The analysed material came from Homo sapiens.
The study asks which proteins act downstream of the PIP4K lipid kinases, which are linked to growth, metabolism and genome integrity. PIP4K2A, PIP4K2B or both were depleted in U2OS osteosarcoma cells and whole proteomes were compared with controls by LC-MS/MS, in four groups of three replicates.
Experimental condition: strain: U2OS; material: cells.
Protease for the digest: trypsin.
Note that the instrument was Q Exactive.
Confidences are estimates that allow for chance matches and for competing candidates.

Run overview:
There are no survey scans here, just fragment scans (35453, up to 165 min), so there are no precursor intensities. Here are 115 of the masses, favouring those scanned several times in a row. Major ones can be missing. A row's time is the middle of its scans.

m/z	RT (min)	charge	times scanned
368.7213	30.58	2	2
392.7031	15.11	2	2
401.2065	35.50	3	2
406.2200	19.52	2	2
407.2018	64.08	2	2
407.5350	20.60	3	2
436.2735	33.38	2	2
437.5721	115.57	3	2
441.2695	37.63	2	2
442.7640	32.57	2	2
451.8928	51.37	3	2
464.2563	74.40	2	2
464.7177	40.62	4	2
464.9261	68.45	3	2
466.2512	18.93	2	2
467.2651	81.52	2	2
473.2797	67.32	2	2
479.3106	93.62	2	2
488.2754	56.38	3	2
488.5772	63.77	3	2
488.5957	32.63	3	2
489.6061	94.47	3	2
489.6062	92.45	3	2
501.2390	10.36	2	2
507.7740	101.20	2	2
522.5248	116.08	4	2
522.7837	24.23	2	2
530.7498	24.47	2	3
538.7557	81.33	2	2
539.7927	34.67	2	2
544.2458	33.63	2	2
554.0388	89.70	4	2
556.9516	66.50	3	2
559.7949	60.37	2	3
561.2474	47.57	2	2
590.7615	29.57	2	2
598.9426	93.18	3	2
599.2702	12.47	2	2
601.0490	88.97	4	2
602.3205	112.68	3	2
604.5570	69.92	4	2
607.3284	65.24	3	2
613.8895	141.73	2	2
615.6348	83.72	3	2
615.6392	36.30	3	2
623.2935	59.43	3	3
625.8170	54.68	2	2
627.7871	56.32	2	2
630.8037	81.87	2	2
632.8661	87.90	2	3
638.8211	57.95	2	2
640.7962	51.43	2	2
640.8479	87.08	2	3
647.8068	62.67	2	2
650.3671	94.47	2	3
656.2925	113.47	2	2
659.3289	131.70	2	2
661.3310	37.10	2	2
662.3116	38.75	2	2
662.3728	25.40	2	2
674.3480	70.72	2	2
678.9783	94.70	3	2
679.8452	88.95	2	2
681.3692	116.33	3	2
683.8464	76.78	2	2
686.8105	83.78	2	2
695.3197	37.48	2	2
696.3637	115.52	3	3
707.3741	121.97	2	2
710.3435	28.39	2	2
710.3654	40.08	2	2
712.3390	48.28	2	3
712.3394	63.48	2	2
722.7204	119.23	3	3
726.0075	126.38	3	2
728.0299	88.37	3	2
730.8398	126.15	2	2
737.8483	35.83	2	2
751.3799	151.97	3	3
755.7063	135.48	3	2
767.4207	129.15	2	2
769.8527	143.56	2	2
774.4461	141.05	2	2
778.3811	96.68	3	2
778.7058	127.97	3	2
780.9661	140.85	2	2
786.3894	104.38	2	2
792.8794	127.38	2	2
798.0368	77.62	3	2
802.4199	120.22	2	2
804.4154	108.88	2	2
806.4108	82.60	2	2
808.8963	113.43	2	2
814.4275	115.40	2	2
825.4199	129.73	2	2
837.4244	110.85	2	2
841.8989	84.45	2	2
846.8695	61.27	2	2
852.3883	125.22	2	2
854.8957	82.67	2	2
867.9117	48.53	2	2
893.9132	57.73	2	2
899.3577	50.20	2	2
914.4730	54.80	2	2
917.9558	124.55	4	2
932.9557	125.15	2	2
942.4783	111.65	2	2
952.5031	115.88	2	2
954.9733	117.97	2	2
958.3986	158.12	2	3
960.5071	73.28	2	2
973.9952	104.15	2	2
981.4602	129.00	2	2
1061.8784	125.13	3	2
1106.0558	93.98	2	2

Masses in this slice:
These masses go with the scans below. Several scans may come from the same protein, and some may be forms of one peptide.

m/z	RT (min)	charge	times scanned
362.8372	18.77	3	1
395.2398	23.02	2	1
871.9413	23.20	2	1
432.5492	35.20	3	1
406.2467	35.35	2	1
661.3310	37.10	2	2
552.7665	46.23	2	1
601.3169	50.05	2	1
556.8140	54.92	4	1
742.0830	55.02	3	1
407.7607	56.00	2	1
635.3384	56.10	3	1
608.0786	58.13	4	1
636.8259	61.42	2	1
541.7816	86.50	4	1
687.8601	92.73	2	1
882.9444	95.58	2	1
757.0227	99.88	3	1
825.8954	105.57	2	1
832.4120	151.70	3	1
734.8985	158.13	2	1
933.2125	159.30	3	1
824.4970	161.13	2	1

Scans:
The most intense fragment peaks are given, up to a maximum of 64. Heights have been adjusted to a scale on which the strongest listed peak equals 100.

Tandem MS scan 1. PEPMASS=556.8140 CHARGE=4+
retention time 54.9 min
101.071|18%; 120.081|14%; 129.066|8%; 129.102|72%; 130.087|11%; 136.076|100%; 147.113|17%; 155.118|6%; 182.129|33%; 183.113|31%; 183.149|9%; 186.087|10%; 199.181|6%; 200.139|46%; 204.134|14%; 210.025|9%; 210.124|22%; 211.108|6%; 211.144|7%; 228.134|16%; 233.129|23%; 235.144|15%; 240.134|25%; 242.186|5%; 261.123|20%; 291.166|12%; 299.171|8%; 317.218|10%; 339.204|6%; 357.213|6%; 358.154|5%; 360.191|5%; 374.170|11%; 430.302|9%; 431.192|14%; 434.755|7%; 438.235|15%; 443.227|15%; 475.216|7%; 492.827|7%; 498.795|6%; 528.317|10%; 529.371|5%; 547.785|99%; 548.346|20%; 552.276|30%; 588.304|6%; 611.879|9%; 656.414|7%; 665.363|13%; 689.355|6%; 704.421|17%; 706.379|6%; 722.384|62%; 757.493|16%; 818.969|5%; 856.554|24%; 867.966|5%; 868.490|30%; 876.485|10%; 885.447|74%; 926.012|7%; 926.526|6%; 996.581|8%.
Ion assignments:
147.113  y(1)+ +K
317.218  y(3)+ +GI
528.317  y(5)+ +PN
656.414  y(6)+ +K
868.490  y(8)+ +PD
434.755  y(8)++
996.581  y(9)+ +K
498.795  y(9)++
611.879  y(11)++ +LI
704.421  y(13)++ +GQ
818.969  y(15)++ +TQ
876.485  y(16)++ +D
926.012  y(17)++ +V
211.144  b(2)+ +IP
588.304  b(5)+ +YVD
689.355  b(6)+ +T
129.102  y(1)-H2O+
130.087  y(1)-NH3+
242.186  y(2)-H2O+
867.966  y(16)-NH3++
183.149  a(2)+
299.171  internal GQL
360.191  internal PYV
438.235  internal PDKP
475.216  internal PYVD
552.276  internal PDKPN
101.071  Imm-Q
136.076  Imm-Y
Proposed sequence: IPYVDTQGQLIKPDKPNGIK (very high)
Protein: UDP-N-acetylhexosamine pyrophosphorylase (UAP1, Q16222)
Apparently also in the isolation window: EKVDLVLLGK (2+, m/z 557.35): y(2)+ 204.134, b(3)+ 357.213, y(4)+ 430.302, y(5)+ 529.371, y(8)+ 856.554

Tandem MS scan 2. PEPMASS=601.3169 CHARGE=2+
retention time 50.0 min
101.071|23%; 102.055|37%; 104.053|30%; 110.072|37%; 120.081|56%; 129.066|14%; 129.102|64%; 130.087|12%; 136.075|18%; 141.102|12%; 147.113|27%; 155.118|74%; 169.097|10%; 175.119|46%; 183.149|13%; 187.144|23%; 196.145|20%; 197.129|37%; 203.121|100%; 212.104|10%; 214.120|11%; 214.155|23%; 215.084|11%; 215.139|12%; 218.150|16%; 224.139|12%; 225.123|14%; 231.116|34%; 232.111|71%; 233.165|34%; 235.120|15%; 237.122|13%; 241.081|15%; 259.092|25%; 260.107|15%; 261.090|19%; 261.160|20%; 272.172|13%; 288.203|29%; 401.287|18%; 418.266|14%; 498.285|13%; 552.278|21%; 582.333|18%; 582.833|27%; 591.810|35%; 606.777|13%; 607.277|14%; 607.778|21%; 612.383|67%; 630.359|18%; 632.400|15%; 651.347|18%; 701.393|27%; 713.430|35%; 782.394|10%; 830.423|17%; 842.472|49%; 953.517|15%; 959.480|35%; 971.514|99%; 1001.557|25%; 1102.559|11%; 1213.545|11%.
Ion assignments:
175.119  y(1)+ +R
288.203  y(2)+ +L
401.287  y(3)+ +I
612.383  y(5)+ +PN
713.430  y(6)+ +T
842.472  y(7)+ +E
971.514  y(8)+ +E
1102.559  y(9)+ +M
231.116  b(2)+ +VM
203.121  a(2)+
102.055  Imm-E
104.053  Imm-M
Proposed sequence: VMEETPNILR (very high)
Protein: Rab11 family-interacting protein 1 (RAB11FIP1, Q6WKZ4)

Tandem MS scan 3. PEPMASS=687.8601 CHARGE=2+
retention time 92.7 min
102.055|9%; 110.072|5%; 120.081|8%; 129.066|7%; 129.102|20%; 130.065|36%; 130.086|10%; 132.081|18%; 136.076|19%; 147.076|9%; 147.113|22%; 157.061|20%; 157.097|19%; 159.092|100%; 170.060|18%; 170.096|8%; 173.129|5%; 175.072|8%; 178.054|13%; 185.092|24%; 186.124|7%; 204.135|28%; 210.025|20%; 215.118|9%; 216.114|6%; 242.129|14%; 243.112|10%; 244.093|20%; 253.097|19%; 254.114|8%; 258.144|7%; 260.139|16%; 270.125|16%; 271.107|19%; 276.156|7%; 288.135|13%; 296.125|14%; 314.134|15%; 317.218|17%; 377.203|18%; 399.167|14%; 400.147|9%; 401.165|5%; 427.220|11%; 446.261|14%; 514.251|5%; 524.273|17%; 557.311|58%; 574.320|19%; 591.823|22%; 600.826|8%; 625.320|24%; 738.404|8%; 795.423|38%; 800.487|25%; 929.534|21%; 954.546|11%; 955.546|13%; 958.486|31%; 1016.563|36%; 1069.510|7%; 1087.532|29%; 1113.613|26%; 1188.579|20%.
Ion assignments:
147.113  y(1)+ +K
204.135  y(2)+ +G
317.218  y(3)+ +L
446.261  y(4)+ +E
574.320  y(5)+ +Q
800.487  y(7)+ +IL
929.534  y(8)+ +E
1016.563  y(9)+ +S
1113.613  y(10)+ +P
557.311  y(10)++
600.826  y(11)++ +S
175.072  b(2)+ +SS
129.102  y(1)-H2O+
130.086  y(1)-NH3+
186.124  y(2)-H2O+
591.823  y(11)-H2O++
157.061  b(2)-H2O+
244.093  b(3)-H2O+
147.076  a(2)+
296.125  internal PSE-H2O
314.134  internal PSE
401.165  internal SPSE
427.220  internal PSEI
102.055  Imm-E
Proposed sequence: SSSPSEILQELGK (very high)
Protein: Glutaminase kidney isoform, mitochondrial (GLS, O94925)

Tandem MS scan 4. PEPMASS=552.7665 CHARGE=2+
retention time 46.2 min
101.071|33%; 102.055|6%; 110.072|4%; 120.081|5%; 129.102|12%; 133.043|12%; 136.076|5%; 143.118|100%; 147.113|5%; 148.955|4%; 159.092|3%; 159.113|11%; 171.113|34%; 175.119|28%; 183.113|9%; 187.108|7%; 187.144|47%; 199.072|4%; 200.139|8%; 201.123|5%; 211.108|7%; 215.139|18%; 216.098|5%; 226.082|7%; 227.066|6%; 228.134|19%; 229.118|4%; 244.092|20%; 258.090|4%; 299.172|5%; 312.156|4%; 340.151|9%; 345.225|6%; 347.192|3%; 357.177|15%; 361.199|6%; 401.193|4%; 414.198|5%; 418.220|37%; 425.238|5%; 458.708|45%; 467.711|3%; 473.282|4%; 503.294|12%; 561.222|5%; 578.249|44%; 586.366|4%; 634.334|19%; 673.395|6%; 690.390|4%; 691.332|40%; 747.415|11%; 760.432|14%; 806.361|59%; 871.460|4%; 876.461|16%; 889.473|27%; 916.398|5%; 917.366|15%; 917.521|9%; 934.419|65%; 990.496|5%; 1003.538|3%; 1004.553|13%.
Ion assignments:
175.119  y(1)+ +R
361.199  y(2)+ +W
418.220  y(3)+ +G
578.249  y(4)+ +C[Carbamidomethyl]
691.332  y(5)+ +L
806.361  y(6)+ +D
934.419  y(7)+ +Q
467.711  y(7)++
171.113  b(2)+ +AV
299.172  b(3)+ +Q
414.198  b(4)+ +D
401.193  y(3)-NH3+
561.222  y(4)-NH3+
458.708  y(7)-H2O++
143.118  a(2)+
200.139  internal VQ-CO
201.123  internal DL-CO
216.098  internal QD-CO
228.134  internal VQ
229.118  internal DL
244.092  internal QD
357.177  internal QDL
101.071  Imm-Q
133.043  Imm-C(cam)
159.092  Imm-W
Proposed sequence: AVQDLC[Carbamidomethyl]GWR (very high)
Protein: Protein RCC2 (RCC2, Q9P258)

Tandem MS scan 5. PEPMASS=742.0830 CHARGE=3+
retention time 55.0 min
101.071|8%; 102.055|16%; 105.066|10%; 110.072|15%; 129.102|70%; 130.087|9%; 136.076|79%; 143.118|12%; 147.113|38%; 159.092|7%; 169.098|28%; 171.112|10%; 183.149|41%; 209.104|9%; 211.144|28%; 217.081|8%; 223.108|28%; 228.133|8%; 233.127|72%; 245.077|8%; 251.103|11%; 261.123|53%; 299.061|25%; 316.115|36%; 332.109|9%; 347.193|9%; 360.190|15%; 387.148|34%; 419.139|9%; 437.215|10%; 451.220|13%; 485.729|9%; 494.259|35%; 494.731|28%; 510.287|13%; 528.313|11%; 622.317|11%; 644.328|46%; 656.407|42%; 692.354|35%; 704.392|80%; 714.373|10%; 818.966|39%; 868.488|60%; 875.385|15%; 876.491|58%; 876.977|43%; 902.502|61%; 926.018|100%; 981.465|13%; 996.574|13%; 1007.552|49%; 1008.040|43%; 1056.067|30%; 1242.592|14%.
Same neutral mass as scan 1, at another charge and at about the same time. Recurring here: that scan's y(1)+, y(5)+, y(6)+, y(8)+, y(9)+, y(15)++, y(16)++ and y(17)++.
Ion assignments:
147.113  y(1)+ +K
528.313  y(5)+
656.407  y(6)+ +K
868.488  y(8)+ +PD
996.574  y(9)+ +K
818.966  y(15)++
876.491  y(16)++ +D
926.018  y(17)++ +V
1007.552  y(18)++ +Y
1056.067  y(19)++ +P
211.144  b(2)+ +IP
129.102  y(1)-H2O+
130.087  y(1)-NH3+
183.149  a(2)+
360.190  internal PYV
101.071  Imm-Q
136.076  Imm-Y
Proposed sequence: IPYVDTQGQLIKPDKPNGIK (very high)
Protein: UDP-N-acetylhexosamine pyrophosphorylase (UAP1, Q16222)

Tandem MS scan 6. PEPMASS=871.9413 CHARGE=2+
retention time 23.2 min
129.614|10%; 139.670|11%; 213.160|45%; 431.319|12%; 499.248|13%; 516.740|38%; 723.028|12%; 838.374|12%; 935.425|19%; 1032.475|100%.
Ion assignments:
838.374  y(8)+
935.425  y(9)+ +P
1032.475  y(10)+ +P
516.740  y(10)++
213.160  b(2)+ +VL
Proposed sequence: VLVSPTNPPGATSSC[Carbamidomethyl]QK (high)
Protein: General vesicular transport factor p115 (USO1, O60763)

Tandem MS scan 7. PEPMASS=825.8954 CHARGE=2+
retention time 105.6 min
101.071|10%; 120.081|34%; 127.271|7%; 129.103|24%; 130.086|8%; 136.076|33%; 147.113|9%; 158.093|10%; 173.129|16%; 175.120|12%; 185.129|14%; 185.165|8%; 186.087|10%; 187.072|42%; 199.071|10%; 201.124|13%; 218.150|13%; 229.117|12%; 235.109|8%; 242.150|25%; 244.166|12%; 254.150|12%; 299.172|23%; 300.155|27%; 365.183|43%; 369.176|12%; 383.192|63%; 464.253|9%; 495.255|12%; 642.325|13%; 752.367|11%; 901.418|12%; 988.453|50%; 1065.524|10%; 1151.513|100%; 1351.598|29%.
Ion assignments:
147.113  y(1)+ +K
218.150  y(2)+ +A
495.255  y(5)+ +GGY
642.325  y(6)+ +F
901.418  y(8)+ +MQ
988.453  y(9)+ +S
1151.513  y(10)+ +Y
187.072  b(2)+ +EG
300.155  b(3)+ +I
129.103  y(1)-H2O+
130.086  y(1)-NH3+
201.124  y(2)-NH3+
752.367  y(14)-H2O++
383.192  b(4)-H2O+
235.109  internal YA
101.071  Imm-Q
120.081  Imm-F
136.076  Imm-Y
Proposed sequence: EGITVYSMQFGGYAK (very high)
Protein: Heme-binding protein 1 (HEBP1, Q9NRV9)

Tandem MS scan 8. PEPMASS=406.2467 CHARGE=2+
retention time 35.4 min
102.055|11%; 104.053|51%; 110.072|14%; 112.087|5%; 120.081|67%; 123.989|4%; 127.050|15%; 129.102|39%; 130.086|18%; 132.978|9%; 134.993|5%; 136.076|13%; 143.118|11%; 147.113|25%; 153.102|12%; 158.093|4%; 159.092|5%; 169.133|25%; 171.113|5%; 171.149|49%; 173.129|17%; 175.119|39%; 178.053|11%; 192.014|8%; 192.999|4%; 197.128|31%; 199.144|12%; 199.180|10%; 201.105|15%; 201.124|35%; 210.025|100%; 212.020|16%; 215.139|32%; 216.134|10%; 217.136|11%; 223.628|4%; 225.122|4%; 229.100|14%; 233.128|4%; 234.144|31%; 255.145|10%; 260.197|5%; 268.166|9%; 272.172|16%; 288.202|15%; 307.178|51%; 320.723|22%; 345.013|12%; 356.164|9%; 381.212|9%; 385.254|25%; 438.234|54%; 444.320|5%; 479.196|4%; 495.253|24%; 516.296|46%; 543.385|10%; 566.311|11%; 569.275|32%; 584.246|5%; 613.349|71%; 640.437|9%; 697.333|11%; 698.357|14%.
Ion assignments:
175.119  y(1)+ +R
272.172  y(2)+ +P
385.254  y(3)+ +L
516.296  y(4)+ +M
613.349  y(5)+ +P
307.178  y(5)++
199.144  b(2)+ +VV
158.093  y(1)-NH3+
255.145  y(2)-NH3+
171.149  a(2)+
104.053  Imm-M
112.087  Imm-R-NH3
Proposed sequence: VVPMLPR (very high)
Protein: DIS3-like exonuclease 2 (DIS3L2, Q8IYB7)

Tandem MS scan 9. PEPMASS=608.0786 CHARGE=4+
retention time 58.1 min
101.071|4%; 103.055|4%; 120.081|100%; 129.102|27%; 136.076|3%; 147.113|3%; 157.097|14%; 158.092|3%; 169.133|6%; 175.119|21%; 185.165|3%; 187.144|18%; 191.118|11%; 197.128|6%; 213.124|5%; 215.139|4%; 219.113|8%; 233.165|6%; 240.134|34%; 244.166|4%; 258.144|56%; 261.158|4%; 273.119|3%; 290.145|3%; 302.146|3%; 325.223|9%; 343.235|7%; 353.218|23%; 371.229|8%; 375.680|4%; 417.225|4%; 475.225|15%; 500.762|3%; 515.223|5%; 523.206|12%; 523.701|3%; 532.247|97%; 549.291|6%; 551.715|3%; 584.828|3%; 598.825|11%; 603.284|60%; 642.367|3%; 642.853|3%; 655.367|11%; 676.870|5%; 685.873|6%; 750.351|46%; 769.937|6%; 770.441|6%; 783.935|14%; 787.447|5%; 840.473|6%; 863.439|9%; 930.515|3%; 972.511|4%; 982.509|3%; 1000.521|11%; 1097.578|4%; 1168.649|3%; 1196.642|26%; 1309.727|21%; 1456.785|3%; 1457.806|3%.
Ion assignments:
175.119  y(1)+ +R
290.145  y(2)+ +D
475.225  y(4)+ +GQ
532.247  y(5)+ +G
603.284  y(6)+ +A
302.146  y(6)++
750.351  y(7)+ +F
375.680  y(7)++
863.439  y(8)+ +I
157.097  b(2)+ +GV
258.144  b(3)+ +T
371.229  b(4)+ +I
787.447  b(7)+ +PYR
685.873  b(13)++
783.935  b(15)++ +PV
840.473  b(16)++ +I
158.092  y(1)-NH3+
273.119  y(2)-NH3+
515.223  y(5)-NH3+
972.511  y(18)-H2O++
240.134  b(3)-H2O+
353.218  b(4)-H2O+
676.870  b(13)-H2O++
129.102  a(2)+
343.235  a(4)+
169.133  internal PV-CO
187.144  internal TI-CO
191.118  internal FA-CO
197.128  internal PV
215.139  internal TI
219.113  internal FA
233.165  internal IF-CO
261.158  internal IF
417.225  internal PYR
642.367  internal PYRPK
101.071  Imm-Q
120.081  Imm-F
136.076  Imm-Y
Proposed sequence: GVTIPYRPKPSSSPVIFAGGQDR (very high)
Protein: Poly(rC)-binding protein 2 (PCBP2, Q15366)

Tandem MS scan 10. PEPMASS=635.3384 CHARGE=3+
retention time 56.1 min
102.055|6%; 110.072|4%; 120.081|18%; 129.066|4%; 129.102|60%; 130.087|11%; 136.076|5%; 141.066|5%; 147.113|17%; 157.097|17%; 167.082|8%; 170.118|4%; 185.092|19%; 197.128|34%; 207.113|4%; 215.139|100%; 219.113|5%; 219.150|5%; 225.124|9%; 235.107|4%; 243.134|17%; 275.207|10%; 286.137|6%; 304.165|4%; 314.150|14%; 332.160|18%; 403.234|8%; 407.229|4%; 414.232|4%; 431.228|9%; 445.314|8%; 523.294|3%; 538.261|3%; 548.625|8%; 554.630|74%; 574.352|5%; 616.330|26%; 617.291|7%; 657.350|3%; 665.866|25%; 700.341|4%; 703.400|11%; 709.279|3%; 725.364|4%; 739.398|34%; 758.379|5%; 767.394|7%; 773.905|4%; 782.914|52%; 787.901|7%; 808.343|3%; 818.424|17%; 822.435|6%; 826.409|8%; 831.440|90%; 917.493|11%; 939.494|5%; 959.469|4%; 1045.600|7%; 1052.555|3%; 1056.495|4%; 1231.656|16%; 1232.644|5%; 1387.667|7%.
Ion assignments:
147.113  y(1)+ +K
275.207  y(2)+ +K
445.314  y(4)+ +GL
574.352  y(5)+ +E
703.400  y(6)+ +E
818.424  y(7)+ +D
917.493  y(8)+ +V
523.294  y(9)++ +K
1231.656  y(11)+ +GE
616.330  y(11)++
665.866  y(12)++ +V
739.398  y(13)++ +F
782.914  y(14)++ +S
831.440  y(15)++ +P
554.630  y(15)+++
243.134  b(2)+ +EL
129.102  y(1)-H2O+
130.087  y(1)-NH3+
657.350  y(12)-NH3++
773.905  y(14)-H2O++
822.435  y(15)-H2O++
225.124  b(2)-H2O+
102.055  a(1)+
215.139  a(2)+
157.097  internal VG
167.082  internal PS-H2O
185.092  internal PS
207.113  internal SF-CO
235.107  internal SF
286.137  internal VGE
304.165  internal FVG
314.150  internal PSF-H2O
332.160  internal PSF
414.232  internal VGEK
431.228  internal PSFV
617.291  internal PSFVGE
120.081  Imm-F
Proposed sequence: ELPSFVGEKVDEEGLKK (very high)
Protein: Protein S100-A2 (S100A2, P29034)

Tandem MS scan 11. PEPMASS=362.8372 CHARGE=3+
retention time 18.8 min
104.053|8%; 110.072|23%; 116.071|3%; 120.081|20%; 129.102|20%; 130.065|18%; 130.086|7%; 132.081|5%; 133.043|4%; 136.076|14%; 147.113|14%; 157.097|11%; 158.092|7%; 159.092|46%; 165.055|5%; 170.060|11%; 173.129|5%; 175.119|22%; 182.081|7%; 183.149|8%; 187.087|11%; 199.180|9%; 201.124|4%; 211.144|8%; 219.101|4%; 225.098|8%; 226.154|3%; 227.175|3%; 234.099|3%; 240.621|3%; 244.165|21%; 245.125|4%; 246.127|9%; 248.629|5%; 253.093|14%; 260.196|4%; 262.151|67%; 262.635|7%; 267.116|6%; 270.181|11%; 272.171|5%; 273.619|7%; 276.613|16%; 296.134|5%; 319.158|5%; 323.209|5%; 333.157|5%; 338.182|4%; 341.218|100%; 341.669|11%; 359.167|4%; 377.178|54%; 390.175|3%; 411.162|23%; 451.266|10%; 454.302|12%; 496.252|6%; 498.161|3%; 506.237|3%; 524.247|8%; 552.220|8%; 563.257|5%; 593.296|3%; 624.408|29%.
Ion assignments:
175.119  y(1)+ +R
262.151  y(2)+ +S
377.178  y(3)+ +D
563.257  y(4)+ +W
296.134  b(3)+ +GTH
411.162  b(4)+ +D
524.247  b(5)+ +L
158.092  y(1)-NH3+
245.125  y(2)-NH3+
359.167  y(3)-H2O+
273.619  y(4)-NH3++
506.237  b(5)-H2O+
496.252  a(5)+
110.072  Imm-H
159.092  Imm-W
Proposed sequence: GTHDLWDSR (very high)
Protein: 1,4-alpha-glucan-branching enzyme (GBE1, Q04446)
Apparently also in the isolation window: VGIIPPK (2+, m/z 362.24): y(1)+ 147.113, b(2)+ 157.097, y(2)+ 244.165, b(3)+ 270.181, y(3)+ 341.218, y(4)+ 454.302, y(6)+ 624.408

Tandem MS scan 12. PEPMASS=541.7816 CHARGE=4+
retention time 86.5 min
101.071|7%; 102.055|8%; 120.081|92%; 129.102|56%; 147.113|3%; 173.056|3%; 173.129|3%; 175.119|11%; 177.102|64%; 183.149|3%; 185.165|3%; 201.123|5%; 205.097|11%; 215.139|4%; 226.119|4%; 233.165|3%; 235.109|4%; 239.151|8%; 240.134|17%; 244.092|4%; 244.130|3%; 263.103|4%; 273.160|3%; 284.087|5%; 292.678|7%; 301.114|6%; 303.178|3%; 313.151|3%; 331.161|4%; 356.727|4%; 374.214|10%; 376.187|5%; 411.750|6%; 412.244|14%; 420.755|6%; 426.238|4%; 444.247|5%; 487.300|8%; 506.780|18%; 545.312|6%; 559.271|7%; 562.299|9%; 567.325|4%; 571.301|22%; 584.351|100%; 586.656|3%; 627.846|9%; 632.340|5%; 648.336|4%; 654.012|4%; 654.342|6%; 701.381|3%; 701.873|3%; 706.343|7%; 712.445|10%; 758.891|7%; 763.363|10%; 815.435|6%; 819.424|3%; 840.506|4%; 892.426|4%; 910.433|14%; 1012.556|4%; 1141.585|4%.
Ion assignments:
175.119  y(1)+ +R
303.178  y(2)+ +Q
374.214  y(3)+ +A
487.300  y(4)+ +L
584.351  y(5)+ +P
292.678  y(5)++
712.445  y(6)+ +K
356.727  y(6)++
840.506  y(7)+ +Q
420.755  y(7)++
1012.556  y(9)+ +GD
506.780  y(9)++
1141.585  y(10)+ +E
571.301  y(10)++
627.846  y(11)++ +L
701.381  y(12)++ +F
758.891  y(13)++ +D
815.435  y(14)++ +L
586.656  y(15)+++ +K
654.012  y(17)+++ +SD
205.097  b(2)+ +GF
648.336  b(6)+
763.363  b(7)+ +D
910.433  b(8)+ +F
567.325  y(5)-NH3+
412.244  y(7)-NH3++
562.299  y(10)-H2O++
892.426  b(8)-H2O+
177.102  a(2)+
173.056  internal GD
235.109  internal FS
244.092  internal DQ
244.130  internal DK
263.103  internal DF
301.114  internal GDQ
313.151  internal SDK-H2O
331.161  internal SDK
376.187  internal LDF
444.247  internal SDKL
101.071  Imm-Q
102.055  Imm-E
120.081  Imm-F
654.342  y(17)+++ isotope
Proposed sequence: GFSDKLDFLEGDQKPLAQR (very high)
Protein: Probable rRNA-processing protein EBP2 (EBNA1BP2, Q99848)

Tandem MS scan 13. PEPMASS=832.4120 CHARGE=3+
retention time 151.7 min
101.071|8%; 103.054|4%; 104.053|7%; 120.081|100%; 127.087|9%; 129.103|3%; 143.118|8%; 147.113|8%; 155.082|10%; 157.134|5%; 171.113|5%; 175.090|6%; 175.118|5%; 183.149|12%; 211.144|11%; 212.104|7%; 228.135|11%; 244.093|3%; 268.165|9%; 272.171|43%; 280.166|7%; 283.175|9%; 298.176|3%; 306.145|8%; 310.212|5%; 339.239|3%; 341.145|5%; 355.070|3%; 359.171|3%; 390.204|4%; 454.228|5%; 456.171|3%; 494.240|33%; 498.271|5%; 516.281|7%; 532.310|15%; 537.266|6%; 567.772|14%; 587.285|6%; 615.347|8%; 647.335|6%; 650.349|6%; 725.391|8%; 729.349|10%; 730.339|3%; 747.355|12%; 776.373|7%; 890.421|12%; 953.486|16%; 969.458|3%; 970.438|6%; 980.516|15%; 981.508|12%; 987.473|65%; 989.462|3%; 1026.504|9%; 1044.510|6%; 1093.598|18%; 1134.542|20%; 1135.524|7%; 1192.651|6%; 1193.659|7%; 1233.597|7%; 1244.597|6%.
Ion assignments:
147.113  y(1)+ +K
532.310  y(5)+
647.335  y(6)+ +D
776.373  y(7)+ +E
890.421  y(8)+ +N
987.473  y(9)+ +P
494.240  y(9)++
1134.542  y(10)+ +F
567.772  y(10)++
1233.597  y(11)+ +V
171.113  b(2)+ +GI
228.135  b(3)+ +G
359.171  b(4)+ +M
747.355  b(8)+
1044.510  b(11)+ +PIS
129.103  y(1)-H2O+
969.458  y(9)-H2O+
970.438  y(9)-NH3+
729.349  b(8)-H2O+
1026.504  b(11)-H2O+
1244.597  b(13)-H2O+
143.118  a(2)+
183.149  internal PI-CO
211.144  internal PI
212.104  internal PN
244.093  internal NE
280.166  internal TVP-H2O
298.176  internal TVP
306.145  internal SFA
310.212  internal VPI
341.145  internal PNE
456.171  internal PNED
516.281  internal PISFA
615.347  internal PISFAV
101.071  Imm-Q
104.053  Imm-M
120.081  Imm-F
Proposed sequence: GIGMGMTVPISFAVFPNEDGSLQK (very high)
Protein: Heme-binding protein 1 (HEBP1, Q9NRV9)

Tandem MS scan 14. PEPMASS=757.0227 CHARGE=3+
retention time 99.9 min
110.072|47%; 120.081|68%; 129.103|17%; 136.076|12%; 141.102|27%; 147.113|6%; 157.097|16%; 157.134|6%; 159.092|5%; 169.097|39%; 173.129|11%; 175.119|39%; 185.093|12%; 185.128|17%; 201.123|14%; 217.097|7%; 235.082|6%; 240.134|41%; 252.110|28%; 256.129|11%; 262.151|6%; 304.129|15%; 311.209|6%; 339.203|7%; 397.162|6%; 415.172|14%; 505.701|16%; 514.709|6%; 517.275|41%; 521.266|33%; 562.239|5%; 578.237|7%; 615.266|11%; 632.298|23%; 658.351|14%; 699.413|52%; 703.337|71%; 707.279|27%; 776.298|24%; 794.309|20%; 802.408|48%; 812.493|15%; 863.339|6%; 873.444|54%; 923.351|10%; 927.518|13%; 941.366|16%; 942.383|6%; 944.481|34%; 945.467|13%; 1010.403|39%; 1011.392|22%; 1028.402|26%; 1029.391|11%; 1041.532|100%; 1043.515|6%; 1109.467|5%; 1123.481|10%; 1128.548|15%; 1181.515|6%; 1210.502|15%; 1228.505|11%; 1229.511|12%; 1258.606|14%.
Ion assignments:
175.119  y(1)+ +R
517.275  y(4)+ +NVE
632.298  y(5)+ +D
703.337  y(6)+ +A
802.408  y(7)+ +V
873.444  y(8)+ +A
944.481  y(9)+ +A
1041.532  y(10)+ +P
521.266  y(10)++
252.110  b(2)+ +HN
415.172  b(3)+ +Y
578.237  b(4)+ +Y
707.279  b(5)+ +E
794.309  b(6)+ +S
941.366  b(7)+ +F
1028.402  b(8)+ +S
514.709  b(8)++
615.266  y(5)-NH3+
235.082  b(2)-NH3+
397.162  b(3)-H2O+
776.298  b(6)-H2O+
1010.403  b(8)-H2O+
1011.392  b(8)-NH3+
505.701  b(8)-H2O++
1123.481  b(9)-H2O+
562.239  b(9)-H2O++
1210.502  b(10)-H2O+
141.102  internal PA-CO
157.097  internal SP-CO
169.097  internal PA
173.129  internal SL-CO
185.093  internal SP
201.123  internal SL
240.134  internal PAA
256.129  internal SPA
339.203  internal PAAV
110.072  Imm-H
120.081  Imm-F
136.076  Imm-Y
Proposed sequence: HNYYESFSLSPAAVADNVER (very high)
Protein: Bifunctional arginine demethylase and lysyl-hydroxylase JMJD6 (JMJD6, Q6NYC1)

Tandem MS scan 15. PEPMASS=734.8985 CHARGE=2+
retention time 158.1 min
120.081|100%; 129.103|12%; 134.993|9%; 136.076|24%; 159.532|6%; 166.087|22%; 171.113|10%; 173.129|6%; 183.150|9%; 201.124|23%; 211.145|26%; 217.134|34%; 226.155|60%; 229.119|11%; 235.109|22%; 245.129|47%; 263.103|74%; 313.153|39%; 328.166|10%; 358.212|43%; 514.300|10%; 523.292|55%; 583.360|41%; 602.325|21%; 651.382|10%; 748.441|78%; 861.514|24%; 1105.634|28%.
Ion assignments:
166.087  y(1)+ +F
313.153  y(2)+ +F
523.292  y(4)+ +PL
651.382  y(5)+ +K
748.441  y(6)+ +P
861.514  y(7)+ +L
1105.634  y(9)+ +PF
263.103  b(2)+ +FD
235.109  a(2)+
183.150  internal LP-CO
211.145  internal LP
217.134  internal PF-CO
226.155  internal PK
245.129  internal PF
358.212  internal PFL
583.360  internal PFLPK
120.081  Imm-F
Proposed sequence: FDTPFLPKPLFF (very high)
Protein: Ribosomal RNA processing protein 1 homolog B (RRP1B, Q14684)

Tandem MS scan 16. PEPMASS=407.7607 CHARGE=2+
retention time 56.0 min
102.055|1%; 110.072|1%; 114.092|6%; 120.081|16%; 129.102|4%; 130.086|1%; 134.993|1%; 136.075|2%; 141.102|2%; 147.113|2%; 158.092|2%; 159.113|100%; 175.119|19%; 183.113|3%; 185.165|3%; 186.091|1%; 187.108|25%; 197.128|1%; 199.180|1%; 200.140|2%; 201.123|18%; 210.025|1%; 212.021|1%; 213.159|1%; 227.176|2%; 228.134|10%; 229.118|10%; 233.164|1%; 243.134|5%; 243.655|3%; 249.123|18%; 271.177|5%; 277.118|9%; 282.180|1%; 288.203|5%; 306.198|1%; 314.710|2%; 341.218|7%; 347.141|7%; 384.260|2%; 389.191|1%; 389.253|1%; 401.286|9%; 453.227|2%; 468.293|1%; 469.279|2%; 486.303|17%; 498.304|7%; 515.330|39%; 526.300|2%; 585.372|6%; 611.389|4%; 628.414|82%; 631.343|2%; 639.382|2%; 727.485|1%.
Ion assignments:
175.119  y(1)+ +R
288.203  y(2)+ +L
401.286  y(3)+ +L
515.330  y(4)+ +N
628.414  y(5)+ +I
314.710  y(5)++
727.485  y(6)+ +V
187.108  b(2)+ +SV
158.092  y(1)-NH3+
271.177  y(2)-NH3+
384.260  y(3)-NH3+
498.304  y(4)-NH3+
611.389  y(5)-NH3+
306.198  y(5)-NH3++
282.180  b(3)-H2O+
159.113  a(2)+
185.165  internal VI-CO
199.180  internal LL-CO
200.140  internal IN-CO
213.159  internal VI
227.176  internal LL
228.134  internal IN
341.218  internal INL
Proposed sequence: SVINLLR (very high)
Protein: Ribulose-phosphate 3-epimerase (RPE, Q96AT9) (or a close relative)

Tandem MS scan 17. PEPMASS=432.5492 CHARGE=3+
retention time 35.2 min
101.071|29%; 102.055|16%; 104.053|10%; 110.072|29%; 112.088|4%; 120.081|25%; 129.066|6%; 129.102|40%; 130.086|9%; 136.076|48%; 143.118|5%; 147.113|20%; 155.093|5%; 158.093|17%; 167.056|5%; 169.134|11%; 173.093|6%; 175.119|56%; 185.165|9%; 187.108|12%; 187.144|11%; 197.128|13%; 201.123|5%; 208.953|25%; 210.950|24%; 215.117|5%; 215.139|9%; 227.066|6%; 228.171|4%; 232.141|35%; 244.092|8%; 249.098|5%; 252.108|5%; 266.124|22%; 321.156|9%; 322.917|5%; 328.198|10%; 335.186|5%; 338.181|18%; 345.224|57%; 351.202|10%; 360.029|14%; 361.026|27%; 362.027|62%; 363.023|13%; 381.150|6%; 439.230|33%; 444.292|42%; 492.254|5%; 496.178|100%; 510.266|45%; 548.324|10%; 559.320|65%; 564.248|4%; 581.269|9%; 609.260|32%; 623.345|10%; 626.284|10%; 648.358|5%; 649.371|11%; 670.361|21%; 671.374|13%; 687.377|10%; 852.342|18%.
Ion assignments:
175.119  y(1)+ +R
232.141  y(2)+ +G
345.224  y(3)+ +I
444.292  y(4)+ +V
559.320  y(5)+ +D
687.377  y(6)+ +Q
266.124  b(2)+ +HQ
381.150  b(3)+ +D
496.178  b(4)+ +D
609.260  b(5)+ +L
852.342  b(7)+ +QD
158.093  y(1)-NH3+
215.117  y(2)-NH3+
328.198  y(3)-NH3+
670.361  y(6)-NH3+
335.186  y(6)-H2O++
249.098  b(2)-NH3+
581.269  a(5)+
244.092  internal QD
101.071  Imm-Q
110.072  Imm-H
112.088  Imm-R-NH3
Proposed sequence: HQDDLQDVIGR (very high)
Protein: Deoxyribonuclease TATDN1 (TATDN1, Q6P1N9)

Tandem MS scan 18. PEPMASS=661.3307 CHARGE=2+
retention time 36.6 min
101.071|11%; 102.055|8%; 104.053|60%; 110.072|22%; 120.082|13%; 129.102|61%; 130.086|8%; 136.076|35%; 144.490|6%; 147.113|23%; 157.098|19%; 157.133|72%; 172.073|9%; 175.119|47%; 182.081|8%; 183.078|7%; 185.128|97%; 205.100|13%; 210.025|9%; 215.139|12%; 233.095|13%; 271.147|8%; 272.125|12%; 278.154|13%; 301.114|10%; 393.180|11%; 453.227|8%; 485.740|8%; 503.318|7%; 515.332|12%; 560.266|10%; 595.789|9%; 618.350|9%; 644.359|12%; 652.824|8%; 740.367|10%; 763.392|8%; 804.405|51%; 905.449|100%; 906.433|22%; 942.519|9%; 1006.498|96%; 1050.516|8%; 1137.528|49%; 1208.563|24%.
Ion assignments:
175.119  y(1)+ +R
515.332  y(4)+ +QIV
804.405  y(6)+ +C[Carbamidomethyl]E
905.449  y(7)+ +T
453.227  y(7)++
1006.498  y(8)+ +T
1137.528  y(9)+ +M
1208.563  y(10)+ +A
185.128  b(2)+ +IA
560.266  y(9)-H2O++
595.789  y(10)-H2O++
157.133  a(2)+
652.824  p-NH3++
205.100  internal MT-CO
233.095  internal MT
101.071  Imm-Q
102.055  Imm-E
104.053  Imm-M
Proposed sequence: IAMTTC[Carbamidomethyl]EQIVR (very high)
Protein: CCR4-NOT transcription complex subunit 1 (CNOT1, A5YKK6)

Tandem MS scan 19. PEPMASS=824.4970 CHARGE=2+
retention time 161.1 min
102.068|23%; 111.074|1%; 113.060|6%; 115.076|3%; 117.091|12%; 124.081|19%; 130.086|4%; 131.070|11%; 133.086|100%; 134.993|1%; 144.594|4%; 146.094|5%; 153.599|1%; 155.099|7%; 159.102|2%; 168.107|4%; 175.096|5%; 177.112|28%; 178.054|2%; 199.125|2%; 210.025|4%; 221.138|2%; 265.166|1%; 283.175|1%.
Ion assignments: no assignments
Proposed sequence: not identified

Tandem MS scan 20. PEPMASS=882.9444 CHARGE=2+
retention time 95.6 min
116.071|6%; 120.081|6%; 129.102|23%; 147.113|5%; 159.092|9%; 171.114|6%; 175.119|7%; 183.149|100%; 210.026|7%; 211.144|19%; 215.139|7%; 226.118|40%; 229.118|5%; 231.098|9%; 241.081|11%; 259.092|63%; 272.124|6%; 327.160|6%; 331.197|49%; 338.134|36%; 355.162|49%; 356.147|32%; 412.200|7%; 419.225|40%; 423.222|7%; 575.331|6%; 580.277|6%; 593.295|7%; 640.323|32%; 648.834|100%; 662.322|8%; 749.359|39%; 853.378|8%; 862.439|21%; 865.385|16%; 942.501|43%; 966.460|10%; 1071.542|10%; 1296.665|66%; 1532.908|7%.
Ion assignments:
147.113  y(1)+ +K
331.197  y(3)+ +PS
423.222  y(7)++
942.501  y(8)+ +P
1071.542  y(9)+ +E
1296.665  y(11)+ +PQ
648.834  y(11)++
259.092  b(2)+ +EE
356.147  b(3)+ +P
129.102  y(1)-H2O+
640.323  y(11)-NH3++
241.081  b(2)-H2O+
338.134  b(3)-H2O+
231.098  a(2)+
183.149  internal PI-CO
211.144  internal PI
226.118  internal PQ
355.162  internal PQE
412.200  internal PQW
580.277  internal PQEPQ
159.092  Imm-W
Proposed sequence: EEPIPQEPQWSLPSK (very high)
Protein: MAP7 domain-containing protein 1 (MAP7D1, Q3KQU3)

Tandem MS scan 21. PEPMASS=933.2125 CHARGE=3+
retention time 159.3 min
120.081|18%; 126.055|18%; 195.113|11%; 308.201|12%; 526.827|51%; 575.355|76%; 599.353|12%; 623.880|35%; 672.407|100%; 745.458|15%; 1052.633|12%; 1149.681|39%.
Ion assignments:
745.458  y(7)+
526.827  y(10)++ +PPL
575.355  y(11)++ +P
623.880  y(12)++ +P
672.407  y(13)++ +P
195.113  internal PP
599.353  internal PPPPPL
Proposed sequence: DIPAPSPPLPLLSGVPPPPPLPPPPPIK (low)
Protein: FH1/FH2 domain-containing protein 1 (FHOD1, Q9Y613), if the peptide is right

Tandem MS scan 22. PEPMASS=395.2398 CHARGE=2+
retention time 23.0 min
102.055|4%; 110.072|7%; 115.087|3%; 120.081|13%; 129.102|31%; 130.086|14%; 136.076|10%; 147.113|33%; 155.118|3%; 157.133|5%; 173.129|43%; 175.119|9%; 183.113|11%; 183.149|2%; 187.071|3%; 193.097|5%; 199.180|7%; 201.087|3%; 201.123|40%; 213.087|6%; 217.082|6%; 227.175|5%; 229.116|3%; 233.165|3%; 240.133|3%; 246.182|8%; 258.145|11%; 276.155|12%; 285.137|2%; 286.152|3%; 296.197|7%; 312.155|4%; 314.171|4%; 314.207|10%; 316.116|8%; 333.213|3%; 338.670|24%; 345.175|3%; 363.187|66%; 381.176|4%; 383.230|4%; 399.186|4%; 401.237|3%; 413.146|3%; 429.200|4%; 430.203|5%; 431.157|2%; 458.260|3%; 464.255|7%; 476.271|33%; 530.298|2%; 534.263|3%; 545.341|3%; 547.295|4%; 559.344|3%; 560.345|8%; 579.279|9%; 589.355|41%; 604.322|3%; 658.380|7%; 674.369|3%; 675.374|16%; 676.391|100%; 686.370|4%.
Ion assignments:
147.113  y(1)+ +K
276.155  y(2)+ +E
363.187  y(3)+ +S
476.271  y(4)+ +I
589.355  y(5)+ +L
676.391  y(6)+ +S
201.123  b(2)+ +IS
314.207  b(3)+ +L
129.102  y(1)-H2O+
130.086  y(1)-NH3+
258.145  y(2)-H2O+
345.175  y(3)-H2O+
458.260  y(4)-H2O+
658.380  y(6)-H2O+
183.113  b(2)-H2O+
296.197  b(3)-H2O+
173.129  a(2)+
199.180  internal LI-CO
217.082  internal SE
227.175  internal LI
401.237  internal SLIS
102.055  Imm-E
Proposed sequence: ISLISEK (very high)
Protein: Isoform 4 of Inhibitor of nuclear factor kappa-B kinase-interacting protein (IKBIP, Q70UQ0-4) (or a close relative)

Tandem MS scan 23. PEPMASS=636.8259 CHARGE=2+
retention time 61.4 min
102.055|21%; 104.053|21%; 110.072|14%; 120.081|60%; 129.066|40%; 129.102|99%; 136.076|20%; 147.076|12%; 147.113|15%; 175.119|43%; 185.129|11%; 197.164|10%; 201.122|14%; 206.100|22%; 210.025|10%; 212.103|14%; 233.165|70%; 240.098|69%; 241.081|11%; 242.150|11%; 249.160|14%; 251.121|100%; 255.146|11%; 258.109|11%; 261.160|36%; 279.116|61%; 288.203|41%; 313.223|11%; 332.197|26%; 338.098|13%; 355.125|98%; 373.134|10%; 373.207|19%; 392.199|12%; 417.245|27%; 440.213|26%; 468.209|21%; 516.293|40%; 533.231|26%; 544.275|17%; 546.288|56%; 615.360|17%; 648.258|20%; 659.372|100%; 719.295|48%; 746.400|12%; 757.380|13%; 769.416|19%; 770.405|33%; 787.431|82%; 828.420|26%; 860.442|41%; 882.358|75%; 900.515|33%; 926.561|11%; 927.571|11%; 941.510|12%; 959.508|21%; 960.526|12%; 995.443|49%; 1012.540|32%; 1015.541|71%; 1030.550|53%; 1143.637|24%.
Ion assignments:
175.119  y(1)+ +R
288.203  y(2)+ +L
417.245  y(3)+ +E
546.288  y(4)+ +E
659.372  y(5)+ +L
787.431  y(6)+ +Q
900.515  y(7)+ +L
1015.541  y(8)+ +D
258.109  b(2)+ +EQ
373.134  b(3)+ +D
769.416  y(6)-H2O+
770.405  y(6)-NH3+
240.098  b(2)-H2O+
241.081  b(2)-NH3+
355.125  b(3)-H2O+
468.209  b(4)-H2O+
102.055  a(1)+
Proposed sequence: EQDLQLEELR (very high)
Protein: General vesicular transport factor p115 (USO1, O60763)
Apparently also in the isolation window: MFLYADNEDR (2+, m/z 637.28): b(2)+ 279.116, b(3)+ 392.199, y(4)+ 533.231, y(5)+ 648.258, y(6)+ 719.295, y(7)+ 882.358, y(8)+ 995.443

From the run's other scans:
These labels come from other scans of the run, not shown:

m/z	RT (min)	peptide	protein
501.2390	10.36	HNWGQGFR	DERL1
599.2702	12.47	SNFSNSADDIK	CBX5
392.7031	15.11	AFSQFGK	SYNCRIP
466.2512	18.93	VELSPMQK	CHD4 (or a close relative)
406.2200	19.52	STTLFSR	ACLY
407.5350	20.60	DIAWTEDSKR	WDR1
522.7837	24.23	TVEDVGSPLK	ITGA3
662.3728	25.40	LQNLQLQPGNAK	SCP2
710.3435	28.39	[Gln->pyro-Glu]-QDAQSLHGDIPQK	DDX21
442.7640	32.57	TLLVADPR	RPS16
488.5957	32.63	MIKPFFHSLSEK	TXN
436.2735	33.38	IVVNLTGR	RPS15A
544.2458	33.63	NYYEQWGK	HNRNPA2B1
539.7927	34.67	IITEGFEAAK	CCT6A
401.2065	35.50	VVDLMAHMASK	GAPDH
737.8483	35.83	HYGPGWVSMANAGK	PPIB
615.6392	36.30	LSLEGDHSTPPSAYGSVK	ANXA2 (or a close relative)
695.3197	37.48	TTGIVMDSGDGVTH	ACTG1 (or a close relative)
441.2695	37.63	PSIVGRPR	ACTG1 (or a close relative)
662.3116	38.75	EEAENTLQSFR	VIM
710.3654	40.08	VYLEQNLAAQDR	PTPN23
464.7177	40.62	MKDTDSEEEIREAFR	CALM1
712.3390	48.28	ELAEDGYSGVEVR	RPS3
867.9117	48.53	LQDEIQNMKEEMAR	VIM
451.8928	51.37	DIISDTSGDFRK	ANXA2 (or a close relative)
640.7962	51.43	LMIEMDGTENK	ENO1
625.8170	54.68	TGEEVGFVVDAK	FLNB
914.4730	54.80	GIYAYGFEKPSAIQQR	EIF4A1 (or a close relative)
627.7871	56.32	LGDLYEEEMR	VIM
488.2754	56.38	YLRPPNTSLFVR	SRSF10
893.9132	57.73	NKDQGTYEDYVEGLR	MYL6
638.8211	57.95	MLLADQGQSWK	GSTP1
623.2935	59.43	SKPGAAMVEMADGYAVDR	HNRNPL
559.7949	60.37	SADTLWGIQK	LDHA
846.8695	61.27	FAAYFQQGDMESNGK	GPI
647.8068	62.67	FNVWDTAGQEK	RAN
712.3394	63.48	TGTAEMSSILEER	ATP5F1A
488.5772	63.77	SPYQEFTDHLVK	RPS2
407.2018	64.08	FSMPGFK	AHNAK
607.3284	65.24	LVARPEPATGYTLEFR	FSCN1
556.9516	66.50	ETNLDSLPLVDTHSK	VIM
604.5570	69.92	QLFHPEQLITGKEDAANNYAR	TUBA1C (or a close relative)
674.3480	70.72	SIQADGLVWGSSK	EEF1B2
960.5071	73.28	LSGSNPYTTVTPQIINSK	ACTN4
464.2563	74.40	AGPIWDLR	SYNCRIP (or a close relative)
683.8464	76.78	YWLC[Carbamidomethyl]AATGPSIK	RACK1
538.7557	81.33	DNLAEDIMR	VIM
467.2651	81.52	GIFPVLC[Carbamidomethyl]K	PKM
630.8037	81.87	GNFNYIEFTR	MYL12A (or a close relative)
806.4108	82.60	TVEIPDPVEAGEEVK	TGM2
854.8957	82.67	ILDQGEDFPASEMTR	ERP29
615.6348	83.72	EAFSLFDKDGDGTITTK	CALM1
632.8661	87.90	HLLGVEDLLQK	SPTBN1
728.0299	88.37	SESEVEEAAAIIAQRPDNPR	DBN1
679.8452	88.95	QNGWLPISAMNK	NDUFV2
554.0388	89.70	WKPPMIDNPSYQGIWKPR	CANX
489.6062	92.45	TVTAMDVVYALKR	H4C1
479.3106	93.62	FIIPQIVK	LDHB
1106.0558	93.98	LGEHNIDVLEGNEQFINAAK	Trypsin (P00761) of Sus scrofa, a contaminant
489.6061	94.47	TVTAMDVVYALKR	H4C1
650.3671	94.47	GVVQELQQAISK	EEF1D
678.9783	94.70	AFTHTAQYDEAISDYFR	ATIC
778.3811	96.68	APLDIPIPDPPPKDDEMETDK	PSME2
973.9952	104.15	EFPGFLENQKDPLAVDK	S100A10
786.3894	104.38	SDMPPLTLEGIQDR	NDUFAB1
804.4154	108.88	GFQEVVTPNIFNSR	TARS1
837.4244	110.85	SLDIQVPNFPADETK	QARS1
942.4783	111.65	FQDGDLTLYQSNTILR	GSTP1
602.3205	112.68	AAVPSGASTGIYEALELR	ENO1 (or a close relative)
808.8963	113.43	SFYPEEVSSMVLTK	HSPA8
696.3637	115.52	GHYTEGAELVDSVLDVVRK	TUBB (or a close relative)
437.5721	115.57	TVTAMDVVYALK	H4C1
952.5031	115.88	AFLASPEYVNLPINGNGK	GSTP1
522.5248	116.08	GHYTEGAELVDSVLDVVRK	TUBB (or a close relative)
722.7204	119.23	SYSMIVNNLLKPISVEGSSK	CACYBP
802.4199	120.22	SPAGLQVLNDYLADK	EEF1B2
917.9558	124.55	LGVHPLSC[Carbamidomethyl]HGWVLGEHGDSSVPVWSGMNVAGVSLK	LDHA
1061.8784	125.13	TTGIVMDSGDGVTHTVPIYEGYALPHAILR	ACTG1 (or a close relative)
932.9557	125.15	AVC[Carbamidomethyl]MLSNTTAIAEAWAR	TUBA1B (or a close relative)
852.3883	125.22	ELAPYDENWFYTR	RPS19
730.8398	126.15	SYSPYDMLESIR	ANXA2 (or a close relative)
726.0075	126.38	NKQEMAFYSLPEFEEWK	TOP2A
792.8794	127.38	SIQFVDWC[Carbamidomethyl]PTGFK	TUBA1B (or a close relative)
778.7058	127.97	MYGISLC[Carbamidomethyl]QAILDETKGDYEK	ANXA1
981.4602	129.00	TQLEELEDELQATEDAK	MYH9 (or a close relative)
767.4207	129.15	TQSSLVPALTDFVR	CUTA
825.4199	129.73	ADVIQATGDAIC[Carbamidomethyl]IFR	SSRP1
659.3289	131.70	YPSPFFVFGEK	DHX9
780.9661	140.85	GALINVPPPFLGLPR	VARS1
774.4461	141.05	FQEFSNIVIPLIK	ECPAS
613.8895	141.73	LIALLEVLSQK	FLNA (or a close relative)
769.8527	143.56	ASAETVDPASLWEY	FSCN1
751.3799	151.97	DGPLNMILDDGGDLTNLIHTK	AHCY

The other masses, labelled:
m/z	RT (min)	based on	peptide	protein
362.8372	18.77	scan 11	GTHDLWDSR	GBE1
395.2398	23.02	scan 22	ISLISEK	IKBIP (or a close relative)
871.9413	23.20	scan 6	VLVSPTNPPGATSSC[Carbamidomethyl]QK	USO1
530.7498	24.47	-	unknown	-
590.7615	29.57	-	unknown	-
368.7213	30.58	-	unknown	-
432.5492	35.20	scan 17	HQDDLQDVIGR	TATDN1
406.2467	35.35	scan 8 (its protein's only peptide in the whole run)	VVPMLPR	DIS3L2 (rests on one peptide)
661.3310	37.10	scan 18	IAMTTC[Carbamidomethyl]EQIVR	CNOT1
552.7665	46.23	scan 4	AVQDLC[Carbamidomethyl]GWR	RCC2
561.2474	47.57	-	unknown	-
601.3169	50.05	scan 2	VMEETPNILR	RAB11FIP1
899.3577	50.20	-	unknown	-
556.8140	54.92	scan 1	IPYVDTQGQLIKPDKPNGIK	UAP1
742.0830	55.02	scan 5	IPYVDTQGQLIKPDKPNGIK	UAP1
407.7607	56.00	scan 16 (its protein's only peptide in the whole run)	SVINLLR	RPE (or a close relative) (rests on one peptide)
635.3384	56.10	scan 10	ELPSFVGEKVDEEGLKK	S100A2
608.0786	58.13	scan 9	GVTIPYRPKPSSSPVIFAGGQDR	PCBP2
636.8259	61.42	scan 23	EQDLQLEELR	USO1
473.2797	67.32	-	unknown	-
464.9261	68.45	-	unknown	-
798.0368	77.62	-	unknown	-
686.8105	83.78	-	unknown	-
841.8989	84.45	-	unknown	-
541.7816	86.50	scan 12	GFSDKLDFLEGDQKPLAQR	EBNA1BP2
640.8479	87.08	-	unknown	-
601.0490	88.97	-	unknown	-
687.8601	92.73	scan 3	SSSPSEILQELGK	GLS
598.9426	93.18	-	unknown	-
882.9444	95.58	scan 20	EEPIPQEPQWSLPSK	MAP7D1
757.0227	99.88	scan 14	HNYYESFSLSPAAVADNVER	JMJD6
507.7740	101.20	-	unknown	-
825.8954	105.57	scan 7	EGITVYSMQFGGYAK	HEBP1
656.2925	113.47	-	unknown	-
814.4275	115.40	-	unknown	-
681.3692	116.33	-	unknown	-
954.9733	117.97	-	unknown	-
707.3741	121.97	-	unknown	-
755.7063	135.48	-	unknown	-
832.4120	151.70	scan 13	GIGMGMTVPISFAVFPNEDGSLQK	HEBP1
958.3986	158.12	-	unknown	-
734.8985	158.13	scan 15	FDTPFLPKPLFF	RRP1B
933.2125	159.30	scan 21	DIPAPSPPLPLLSGVPPPPPLPPPPPIK (uncertain)	FHOD1, if the peptide is right
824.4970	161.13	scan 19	unknown	-

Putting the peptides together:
- Scans 6 and 23: 2 peptides of General vesicular transport factor p115 (USO1, O60763). These scans cover residues 289-305 and 661-670 of its 962 residues.
- Scans 7 and 13: 2 peptides of Heme-binding protein 1 (HEBP1, Q9NRV9). These scans cover residues 73-96 and 126-140 of its 189 residues.